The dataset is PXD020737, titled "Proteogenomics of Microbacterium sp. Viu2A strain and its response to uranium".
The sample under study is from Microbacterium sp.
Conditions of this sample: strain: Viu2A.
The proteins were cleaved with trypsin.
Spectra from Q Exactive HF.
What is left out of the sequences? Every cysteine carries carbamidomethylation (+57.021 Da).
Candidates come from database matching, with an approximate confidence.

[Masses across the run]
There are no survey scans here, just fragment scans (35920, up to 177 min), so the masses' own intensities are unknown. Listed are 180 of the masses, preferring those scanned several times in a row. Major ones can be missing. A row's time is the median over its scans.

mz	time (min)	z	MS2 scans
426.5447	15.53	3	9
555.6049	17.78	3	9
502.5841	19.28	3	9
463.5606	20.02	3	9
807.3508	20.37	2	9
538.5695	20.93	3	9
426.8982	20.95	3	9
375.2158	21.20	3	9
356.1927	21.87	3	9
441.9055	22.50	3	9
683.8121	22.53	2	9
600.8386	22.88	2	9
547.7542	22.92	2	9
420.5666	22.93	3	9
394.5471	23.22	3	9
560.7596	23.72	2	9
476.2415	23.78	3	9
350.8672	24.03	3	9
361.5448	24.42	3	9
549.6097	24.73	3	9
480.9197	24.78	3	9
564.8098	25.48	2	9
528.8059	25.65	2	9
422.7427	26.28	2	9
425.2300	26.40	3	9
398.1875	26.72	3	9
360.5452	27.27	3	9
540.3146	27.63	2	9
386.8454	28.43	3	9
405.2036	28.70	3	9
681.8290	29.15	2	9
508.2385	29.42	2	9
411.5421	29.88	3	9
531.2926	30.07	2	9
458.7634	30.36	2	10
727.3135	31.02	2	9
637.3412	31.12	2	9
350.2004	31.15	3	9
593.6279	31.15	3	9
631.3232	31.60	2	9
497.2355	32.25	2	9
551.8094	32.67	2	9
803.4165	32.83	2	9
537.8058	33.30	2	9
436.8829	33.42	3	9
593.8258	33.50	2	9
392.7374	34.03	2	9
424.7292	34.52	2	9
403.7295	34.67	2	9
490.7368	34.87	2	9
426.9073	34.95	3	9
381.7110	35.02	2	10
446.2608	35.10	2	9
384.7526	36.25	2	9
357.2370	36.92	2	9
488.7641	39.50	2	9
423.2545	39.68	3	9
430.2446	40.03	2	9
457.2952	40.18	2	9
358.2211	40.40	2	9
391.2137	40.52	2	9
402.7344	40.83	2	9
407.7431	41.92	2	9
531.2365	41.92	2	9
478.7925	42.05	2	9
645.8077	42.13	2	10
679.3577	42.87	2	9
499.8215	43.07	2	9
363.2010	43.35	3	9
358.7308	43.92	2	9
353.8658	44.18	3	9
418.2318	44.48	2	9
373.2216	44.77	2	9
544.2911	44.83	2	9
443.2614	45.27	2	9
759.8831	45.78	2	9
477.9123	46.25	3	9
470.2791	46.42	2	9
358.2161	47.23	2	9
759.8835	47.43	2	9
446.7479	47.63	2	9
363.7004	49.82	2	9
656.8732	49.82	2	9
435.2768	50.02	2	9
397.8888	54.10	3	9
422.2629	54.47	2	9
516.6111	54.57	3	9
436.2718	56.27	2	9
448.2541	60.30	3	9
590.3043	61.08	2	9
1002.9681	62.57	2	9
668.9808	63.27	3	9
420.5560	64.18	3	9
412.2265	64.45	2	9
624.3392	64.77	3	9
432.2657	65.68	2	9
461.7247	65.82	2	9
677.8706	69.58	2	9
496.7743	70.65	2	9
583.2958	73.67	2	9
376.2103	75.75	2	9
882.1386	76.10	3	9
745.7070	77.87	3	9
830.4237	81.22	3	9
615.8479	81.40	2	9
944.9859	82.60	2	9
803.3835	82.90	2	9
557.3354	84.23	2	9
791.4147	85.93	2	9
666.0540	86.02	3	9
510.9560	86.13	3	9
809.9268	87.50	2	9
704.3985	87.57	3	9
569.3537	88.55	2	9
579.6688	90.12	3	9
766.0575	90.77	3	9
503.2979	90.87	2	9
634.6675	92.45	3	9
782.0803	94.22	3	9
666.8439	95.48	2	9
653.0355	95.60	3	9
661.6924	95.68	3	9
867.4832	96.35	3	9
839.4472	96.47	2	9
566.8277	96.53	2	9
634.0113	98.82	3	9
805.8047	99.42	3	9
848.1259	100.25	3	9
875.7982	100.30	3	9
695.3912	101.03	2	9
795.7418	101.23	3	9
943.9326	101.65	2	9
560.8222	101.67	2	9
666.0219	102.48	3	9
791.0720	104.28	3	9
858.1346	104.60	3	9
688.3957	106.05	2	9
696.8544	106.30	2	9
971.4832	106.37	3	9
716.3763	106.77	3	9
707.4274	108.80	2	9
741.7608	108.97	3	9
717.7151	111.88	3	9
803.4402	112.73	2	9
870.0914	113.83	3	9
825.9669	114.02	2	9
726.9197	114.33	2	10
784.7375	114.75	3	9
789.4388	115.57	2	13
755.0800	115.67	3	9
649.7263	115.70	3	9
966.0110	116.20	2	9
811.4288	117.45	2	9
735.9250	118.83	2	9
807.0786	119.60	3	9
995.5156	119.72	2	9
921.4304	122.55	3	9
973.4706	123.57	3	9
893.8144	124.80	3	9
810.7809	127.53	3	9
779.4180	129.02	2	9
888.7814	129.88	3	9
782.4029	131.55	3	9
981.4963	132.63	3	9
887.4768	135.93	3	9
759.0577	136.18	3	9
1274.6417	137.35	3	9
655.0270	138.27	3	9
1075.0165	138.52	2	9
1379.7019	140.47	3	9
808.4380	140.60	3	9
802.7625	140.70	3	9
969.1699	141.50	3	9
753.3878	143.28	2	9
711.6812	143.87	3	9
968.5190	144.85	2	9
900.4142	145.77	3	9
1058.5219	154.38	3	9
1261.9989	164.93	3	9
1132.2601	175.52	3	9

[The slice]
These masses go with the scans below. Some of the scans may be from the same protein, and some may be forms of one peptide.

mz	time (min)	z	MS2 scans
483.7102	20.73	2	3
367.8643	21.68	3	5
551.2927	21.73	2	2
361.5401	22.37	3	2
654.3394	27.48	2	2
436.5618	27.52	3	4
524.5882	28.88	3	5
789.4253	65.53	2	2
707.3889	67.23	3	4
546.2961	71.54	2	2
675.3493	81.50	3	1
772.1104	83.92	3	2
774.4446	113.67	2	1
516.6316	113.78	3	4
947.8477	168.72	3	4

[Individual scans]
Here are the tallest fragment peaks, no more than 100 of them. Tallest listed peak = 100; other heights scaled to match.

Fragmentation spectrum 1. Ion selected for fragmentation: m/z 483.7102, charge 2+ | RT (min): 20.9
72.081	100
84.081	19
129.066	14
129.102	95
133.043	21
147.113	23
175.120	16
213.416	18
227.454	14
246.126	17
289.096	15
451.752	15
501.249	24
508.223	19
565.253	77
Peak labels:
- y1, 175.120
- y4, 508.223
- b2, 129.066
- b3, 289.096
- C(cam) immonium, 133.043
Putative peptide: GACIGEM(ox)GR - 90%
Source protein: Transcription termination/antitermination protein NusA (nusA, A0A4Y4B6R1, Microbacterium maritypicum)

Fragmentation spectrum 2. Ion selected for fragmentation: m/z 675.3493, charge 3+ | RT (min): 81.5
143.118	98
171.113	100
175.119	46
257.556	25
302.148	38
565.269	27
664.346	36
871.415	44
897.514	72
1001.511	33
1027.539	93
Peak labels:
- y1, 175.119
- y5, 565.269
- y6, 664.346
- y9, 1001.511
- b2, 171.113
- a2, 143.118
- int PGF, 302.148
Putative peptide: AVIPGFVDSHSHLVFAGDR - 90%
Source protein: Imidazolonepropionase (hutI, A0AAD3X1T7, Microbacterium maritypicum)

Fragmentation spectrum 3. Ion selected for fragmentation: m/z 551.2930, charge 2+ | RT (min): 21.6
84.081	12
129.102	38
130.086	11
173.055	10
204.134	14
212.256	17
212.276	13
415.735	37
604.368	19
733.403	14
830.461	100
Peak labels:
- y5, 604.368
- y6, 733.403
- y7, 830.461
- y7(2+), 415.735
- b2, 173.055
- y1-H2O, 129.102
- y1-NH3, 130.086
- K-NH3 immonium, 84.081
Putative peptide: GDVPETLKDK - 90%
Source protein: ATP-dependent Clp protease ATP-binding protein (F6W70_02015, A0A4Y4BBA9, Microbacterium maritypicum)

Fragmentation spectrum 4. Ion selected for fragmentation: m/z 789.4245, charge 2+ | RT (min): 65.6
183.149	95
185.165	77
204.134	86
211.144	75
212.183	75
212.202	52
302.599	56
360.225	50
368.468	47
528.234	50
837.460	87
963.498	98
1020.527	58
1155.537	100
Peak labels:
- y2, 204.134
- y4, 360.225
- b9, 963.498
- b10, 1020.527
Putative peptide: RPSGSFIFAGPTGVGK - 90%
Source protein: ATP-dependent Clp protease ATP-binding protein (F6W70_02015, A0A4Y4BBA9, Microbacterium maritypicum)

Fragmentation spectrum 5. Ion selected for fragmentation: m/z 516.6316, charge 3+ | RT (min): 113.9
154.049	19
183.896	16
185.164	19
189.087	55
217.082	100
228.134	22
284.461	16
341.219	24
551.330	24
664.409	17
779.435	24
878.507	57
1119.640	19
Peak labels:
- y4, 551.330
- y5, 664.409
- y6, 779.435
- y7, 878.507
- y9, 1119.640
- b2, 217.082
- a2, 189.087
- int VQ, 228.134
- int LVQ, 341.219
Putative peptide: SELVQIVDLFTKR - 99%
Source protein: ATP-dependent Clp protease ATP-binding protein (F6W70_02015, A0A4Y4BBA9, Microbacterium maritypicum)

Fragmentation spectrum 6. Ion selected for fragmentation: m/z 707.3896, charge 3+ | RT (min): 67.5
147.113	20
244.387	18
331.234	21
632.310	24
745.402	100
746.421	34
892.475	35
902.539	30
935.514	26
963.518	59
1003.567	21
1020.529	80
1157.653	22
Against scan 4, the neutral mass is about 542.31 Da heavier. Shared peaks include that scan's b9 and b10. Shifted by that mass: that scan's y4 to 902.539 (y9 here).
Peak labels:
- y1, 147.113
- y3, 331.234
- y9, 902.539
- y10, 1003.567
- y12, 1157.653
- b6, 632.310
- b7, 745.402
- b8, 892.475
- b9, 963.518
- b10, 1020.529
- a9, 935.514
Putative peptide: RPSGSFIFAGPTGVGKTELAK - 90%
Source protein: ATP-dependent Clp protease ATP-binding protein (F6W70_02015, A0A4Y4BBA9, Microbacterium maritypicum)

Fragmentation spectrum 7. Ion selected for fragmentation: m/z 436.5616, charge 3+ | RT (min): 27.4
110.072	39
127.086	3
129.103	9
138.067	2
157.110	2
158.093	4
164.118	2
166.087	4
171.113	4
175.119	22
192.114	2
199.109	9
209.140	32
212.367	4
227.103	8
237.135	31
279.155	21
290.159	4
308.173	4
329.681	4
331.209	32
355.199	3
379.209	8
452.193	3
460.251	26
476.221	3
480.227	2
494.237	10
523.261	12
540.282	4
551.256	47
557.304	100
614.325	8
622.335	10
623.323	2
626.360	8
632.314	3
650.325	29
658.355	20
Peak labels:
- y1, 175.119
- y3, 331.209
- y4, 460.251
- y5, 557.304
- y5(2+), 279.155
- y6, 658.355
- y6(2+), 329.681
- b2, 237.135
- b3, 308.173
- b4, 379.209
- b5, 494.237
- b6, 551.256
- b7, 650.325
- y1-H2O, 157.110
- y1-NH3, 158.093
- y5-NH3, 540.282
- b3-H2O, 290.159
- b5-H2O, 476.221
- b7-H2O, 632.314
- b10-H2O(2+), 480.227
- a2, 209.140
- a6, 523.261
- a7, 622.335
- int VA, 171.113
- int TP, 199.109
- int PE, 227.103
- int GVTP, 355.199
- H immonium, 110.072
Putative peptide: HVAADGVTPEGVR - 99%
Source protein: Transcription termination/antitermination protein NusA (nusA, A0A4Y4B6R1, Microbacterium maritypicum)

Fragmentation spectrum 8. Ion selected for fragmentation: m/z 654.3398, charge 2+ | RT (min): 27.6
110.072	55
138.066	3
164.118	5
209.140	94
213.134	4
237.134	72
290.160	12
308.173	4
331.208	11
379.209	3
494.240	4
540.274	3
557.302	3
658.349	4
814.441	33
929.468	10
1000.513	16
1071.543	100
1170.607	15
The same neutral mass as scan 7, in a different charge state and at about the same time. Recurring here: that scan's b2, b3, b4, b5, y3, y5 and y6.
Peak labels:
- y3, 331.208
- y5, 557.302
- y6, 658.349
- y8, 814.441
- y9, 929.468
- y10, 1000.513
- y11, 1071.543
- y12, 1170.607
- b2, 237.134
- b3, 308.173
- b4, 379.209
- b5, 494.240
- y5-NH3, 540.274
- b3-H2O, 290.160
- a2, 209.140
- H immonium, 110.072
Putative peptide: HVAADGVTPEGVR - 99%
Source protein: Transcription termination/antitermination protein NusA (nusA, A0A4Y4B6R1, Microbacterium maritypicum)

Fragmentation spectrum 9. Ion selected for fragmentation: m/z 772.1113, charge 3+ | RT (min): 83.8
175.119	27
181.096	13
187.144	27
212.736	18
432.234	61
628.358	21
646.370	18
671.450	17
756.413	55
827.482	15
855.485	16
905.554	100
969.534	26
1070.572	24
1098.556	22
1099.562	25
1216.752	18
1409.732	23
Peak labels:
- y3(2+), 187.144
- y6, 671.450
- y8, 905.554
- y11, 1216.752
- b3, 432.234
- b5, 628.358
- b6, 756.413
- b7, 855.485
- b8, 969.534
- b9, 1098.556
- b12, 1409.732
- a9, 1070.572
- int PHAINI, 646.370
- b9 13C, 1099.562
Putative peptide: RFQPVQVNEPTLPHAINILK - 90%
Source protein: ATP-dependent Clp protease ATP-binding protein (F6W70_02015, A0A4Y4BBA9, Microbacterium maritypicum)

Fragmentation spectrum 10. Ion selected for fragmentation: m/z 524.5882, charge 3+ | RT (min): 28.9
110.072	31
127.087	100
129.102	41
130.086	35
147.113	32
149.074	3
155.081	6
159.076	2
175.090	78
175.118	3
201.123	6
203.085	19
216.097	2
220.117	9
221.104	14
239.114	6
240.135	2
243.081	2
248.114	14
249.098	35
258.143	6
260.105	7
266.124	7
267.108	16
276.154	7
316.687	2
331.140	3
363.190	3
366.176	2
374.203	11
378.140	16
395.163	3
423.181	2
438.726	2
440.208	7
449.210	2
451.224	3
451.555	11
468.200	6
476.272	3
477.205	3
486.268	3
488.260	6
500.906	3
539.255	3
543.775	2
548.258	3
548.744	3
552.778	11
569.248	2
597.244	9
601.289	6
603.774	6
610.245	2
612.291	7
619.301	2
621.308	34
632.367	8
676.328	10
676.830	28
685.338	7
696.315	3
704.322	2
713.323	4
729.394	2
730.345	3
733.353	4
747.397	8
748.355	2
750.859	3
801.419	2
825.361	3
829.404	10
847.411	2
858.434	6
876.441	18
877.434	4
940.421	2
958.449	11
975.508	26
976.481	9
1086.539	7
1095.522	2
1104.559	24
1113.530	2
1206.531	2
Peak labels:
- y1, 147.113
- y2, 276.154
- y3, 363.190
- y4, 476.272
- y5, 632.367
- y5(2+), 316.687
- y6, 747.397
- y6(2+), 374.203
- y7, 876.441
- y7(2+), 438.726
- y8, 975.508
- y8(2+), 488.260
- y9, 1104.559
- y9(2+), 552.778
- y10(2+), 621.308
- y11(2+), 685.338
- y12(2+), 750.859
- y12(3+), 500.906
- b2, 203.085
- b3, 331.140
- b4, 468.200
- b5, 597.244
- b6, 696.315
- b7, 825.361
- b9(2+), 548.744
- b12(2+), 713.323
- y1-H2O, 129.102
- y1-NH3, 130.086
- y2-H2O, 258.143
- y6-H2O, 729.394
- y7-H2O, 858.434
- y9-H2O, 1086.539
- y9-H2O(2+), 543.775
- y11-H2O(2+), 676.328
- y11-NH3(2+), 676.830
- b12-H2O(2+), 704.322
- a2, 175.090
- a4, 440.208
- a5, 569.248
- int LS, 201.123
- int HE-CO, 239.114
- int HE-H2O, 249.098
- int MQ, 260.105
- int QH, 266.124
- int HE, 267.108
- int HEV, 366.176
- int RLSE, 486.268
- H immonium, 110.072
Putative peptide: AMQHEVEDRLSEK - 99%
Source protein: ATP-dependent Clp protease ATP-binding protein (F6W70_02015, A0A4Y4BBA9, Microbacterium maritypicum)

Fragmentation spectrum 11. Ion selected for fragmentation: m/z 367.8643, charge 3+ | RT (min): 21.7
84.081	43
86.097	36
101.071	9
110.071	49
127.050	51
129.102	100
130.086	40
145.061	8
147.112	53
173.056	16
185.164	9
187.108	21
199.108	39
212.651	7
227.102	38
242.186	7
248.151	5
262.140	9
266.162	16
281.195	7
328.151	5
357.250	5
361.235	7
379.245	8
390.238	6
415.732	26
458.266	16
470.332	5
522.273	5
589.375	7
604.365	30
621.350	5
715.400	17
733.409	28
The same neutral mass as scan 3, at another charge and at about the same time. The peaks in common include that scan's b2, y5, y6 and y7(2+).
Peak labels:
- y1, 147.112
- y2, 262.140
- y3, 390.238
- y5, 604.365
- y6, 733.409
- y7(2+), 415.732
- b2, 173.056
- y1-H2O, 129.102
- y1-NH3, 130.086
- y3-NH3(2+), 187.108
- y6-H2O, 715.400
- a2, 145.061
- int PET, 328.151
- K-NH3 immonium, 84.081
- L/I immonium, 86.097
Putative peptide: GDVPETLKDK - 99%
Source protein: ATP-dependent Clp protease ATP-binding protein (F6W70_02015, A0A4Y4BBA9, Microbacterium maritypicum)

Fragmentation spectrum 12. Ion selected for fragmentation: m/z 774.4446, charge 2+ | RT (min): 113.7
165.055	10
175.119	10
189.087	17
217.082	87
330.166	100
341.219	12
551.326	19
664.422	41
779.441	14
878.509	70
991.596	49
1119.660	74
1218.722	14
The same neutral mass as scan 5, in a different charge state and at about the same time. Shared peaks include scan 5's b2, y4, y6, y7 and y9.
Peak labels:
- y1, 175.119
- y4, 551.326
- y6, 779.441
- y7, 878.509
- y8, 991.596
- y9, 1119.660
- y10, 1218.722
- b2, 217.082
- b3, 330.166
- a2, 189.087
- int LVQ, 341.219
Putative peptide: SELVQIVDLFTKR - 99%
Source protein: ATP-dependent Clp protease ATP-binding protein (F6W70_02015, A0A4Y4BBA9, Microbacterium maritypicum)

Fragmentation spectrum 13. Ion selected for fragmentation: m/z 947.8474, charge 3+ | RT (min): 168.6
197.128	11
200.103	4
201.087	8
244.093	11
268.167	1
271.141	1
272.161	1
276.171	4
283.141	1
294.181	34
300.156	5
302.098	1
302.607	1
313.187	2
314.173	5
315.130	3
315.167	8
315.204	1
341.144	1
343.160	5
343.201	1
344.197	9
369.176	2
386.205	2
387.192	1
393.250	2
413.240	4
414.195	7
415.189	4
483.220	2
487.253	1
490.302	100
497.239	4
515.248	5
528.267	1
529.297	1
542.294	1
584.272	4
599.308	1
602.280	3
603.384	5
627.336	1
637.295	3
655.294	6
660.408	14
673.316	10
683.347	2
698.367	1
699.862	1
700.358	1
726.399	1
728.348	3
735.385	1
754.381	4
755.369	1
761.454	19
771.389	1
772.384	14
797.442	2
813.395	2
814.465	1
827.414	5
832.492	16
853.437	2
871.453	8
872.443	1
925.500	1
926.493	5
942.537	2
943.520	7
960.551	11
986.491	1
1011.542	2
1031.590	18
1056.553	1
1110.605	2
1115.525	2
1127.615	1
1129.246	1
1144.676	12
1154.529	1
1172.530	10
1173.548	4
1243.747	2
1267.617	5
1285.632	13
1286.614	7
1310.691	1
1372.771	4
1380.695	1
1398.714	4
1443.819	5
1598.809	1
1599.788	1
Peak labels:
- y2, 294.181
- y3, 393.250
- y3(2+), 197.128
- y4, 490.302
- y5, 603.384
- y6, 660.408
- y7, 761.454
- y8, 832.492
- y9, 960.551
- y10, 1031.590
- y11, 1144.676
- y12, 1243.747
- y13, 1372.771
- y14, 1443.819
- b3, 244.093
- b4, 343.160
- b5, 414.195
- b6, 515.248
- b7, 602.280
- b8, 673.316
- b9, 772.384
- b10, 871.453
- b12, 1115.525
- b13, 1172.530
- b14, 1285.632
- b15, 1398.714
- y2-H2O, 276.171
- y9-H2O, 942.537
- y9-NH3, 943.520
- b6-H2O, 497.239
- b7-H2O, 584.272
- b9-H2O, 754.381
- b10-H2O, 853.437
- b13-H2O, 1154.529
- b14-H2O, 1267.617
- b15-H2O, 1380.695
- a4, 315.167
- a5, 386.205
- a6, 487.253
- int AQ, 200.103
- int AE, 201.087
- int GIP, 268.167
- int AQA, 271.141
- int VAT, 272.161
- int EGL, 300.156
- int DEG, 302.098
- int LAQ, 313.187
- int VVD, 314.173
- int PVF, 344.197
- int EGLI, 413.240
Putative peptide: AGDVATSAVVDEGLIAEVLAQATGIPVFK - 99%
Source protein: ATP-dependent Clp protease ATP-binding protein (F6W70_02015, A0A4Y4BBA9, Microbacterium maritypicum)

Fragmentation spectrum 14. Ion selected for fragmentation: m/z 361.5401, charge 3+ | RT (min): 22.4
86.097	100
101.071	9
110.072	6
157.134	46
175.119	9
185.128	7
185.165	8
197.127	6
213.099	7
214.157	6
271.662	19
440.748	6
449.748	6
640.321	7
Peak labels:
- y1, 175.119
- y4(2+), 271.662
- y7(2+), 449.748
- b2, 185.128
- y5-NH3, 640.321
- y7-H2O(2+), 440.748
- a2, 157.134
- L/I immonium, 86.097
- Q immonium, 101.071
Putative peptide: ALQIDNRPR - 90%
Source protein: Ribosomal RNA small subunit methyltransferase I (rsmI, A0AAJ5SGU0, Microbacterium maritypicum)

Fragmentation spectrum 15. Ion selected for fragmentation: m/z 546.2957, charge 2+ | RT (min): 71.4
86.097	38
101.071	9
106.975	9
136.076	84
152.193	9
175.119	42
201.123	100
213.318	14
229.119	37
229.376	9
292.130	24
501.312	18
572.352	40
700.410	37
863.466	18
Peak labels:
- y1, 175.119
- y5, 501.312
- y6, 572.352
- y7, 700.410
- y8, 863.466
- b2, 229.119
- a2, 201.123
- int YQ, 292.130
- L/I immonium, 86.097
- Q immonium, 101.071
- Y immonium, 136.076
Putative peptide: DLYQAALAAR - 99%
Source protein: Ribosomal RNA small subunit methyltransferase I (rsmI, A0AAJ5SGU0, Microbacterium maritypicum)

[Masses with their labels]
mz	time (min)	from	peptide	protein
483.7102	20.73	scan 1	GACIGEM(ox)GR	nusA
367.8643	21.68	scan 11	GDVPETLKDK	ATP-dependent Clp protease ATP-binding protein (A0A4Y4BBA9)
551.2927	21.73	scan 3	GDVPETLKDK	ATP-dependent Clp protease ATP-binding protein (A0A4Y4BBA9)
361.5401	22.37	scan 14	ALQIDNRPR	rsmI
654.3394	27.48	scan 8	HVAADGVTPEGVR	nusA
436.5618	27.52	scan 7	HVAADGVTPEGVR	nusA
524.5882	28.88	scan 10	AMQHEVEDRLSEK	ATP-dependent Clp protease ATP-binding protein (A0A4Y4BBA9)
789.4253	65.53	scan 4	RPSGSFIFAGPTGVGK	ATP-dependent Clp protease ATP-binding protein (A0A4Y4BBA9)
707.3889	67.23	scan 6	RPSGSFIFAGPTGVGKTELAK	ATP-dependent Clp protease ATP-binding protein (A0A4Y4BBA9)
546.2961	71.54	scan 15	DLYQAALAAR	rsmI
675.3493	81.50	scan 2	AVIPGFVDSHSHLVFAGDR	hutI
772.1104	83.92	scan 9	RFQPVQVNEPTLPHAINILK	ATP-dependent Clp protease ATP-binding protein (A0A4Y4BBA9)
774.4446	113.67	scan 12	SELVQIVDLFTKR	ATP-dependent Clp protease ATP-binding protein (A0A4Y4BBA9)
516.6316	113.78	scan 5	SELVQIVDLFTKR	ATP-dependent Clp protease ATP-binding protein (A0A4Y4BBA9)
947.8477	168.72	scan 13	AGDVATSAVVDEGLIAEVLAQATGIPVFK	ATP-dependent Clp protease ATP-binding protein (A0A4Y4BBA9)

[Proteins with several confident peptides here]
- Scans 1, 7 and 8: 2 peptides of Transcription termination/antitermination protein NusA (nusA, A0A4Y4B6R1, Microbacterium maritypicum). These scans cover residues 37-49 and 230-238 of its 327 residues.
- Scans 3, 4, 5, 6, 9, 10, 11, 12 and 13: 7 peptides of ATP-dependent Clp protease ATP-binding protein (F6W70_02015, A0A4Y4BBA9, Microbacterium maritypicum). These scans cover residues 236-245, 341-360, 470-498, 544-564, 725-737 and 776-788 of its 844 residues.
- Scans 14 and 15: 2 peptides of Ribosomal RNA small subunit methyltransferase I (rsmI, A0AAJ5SGU0, Microbacterium maritypicum). These scans cover residues 43-51 and 262-271 of its 277 residues.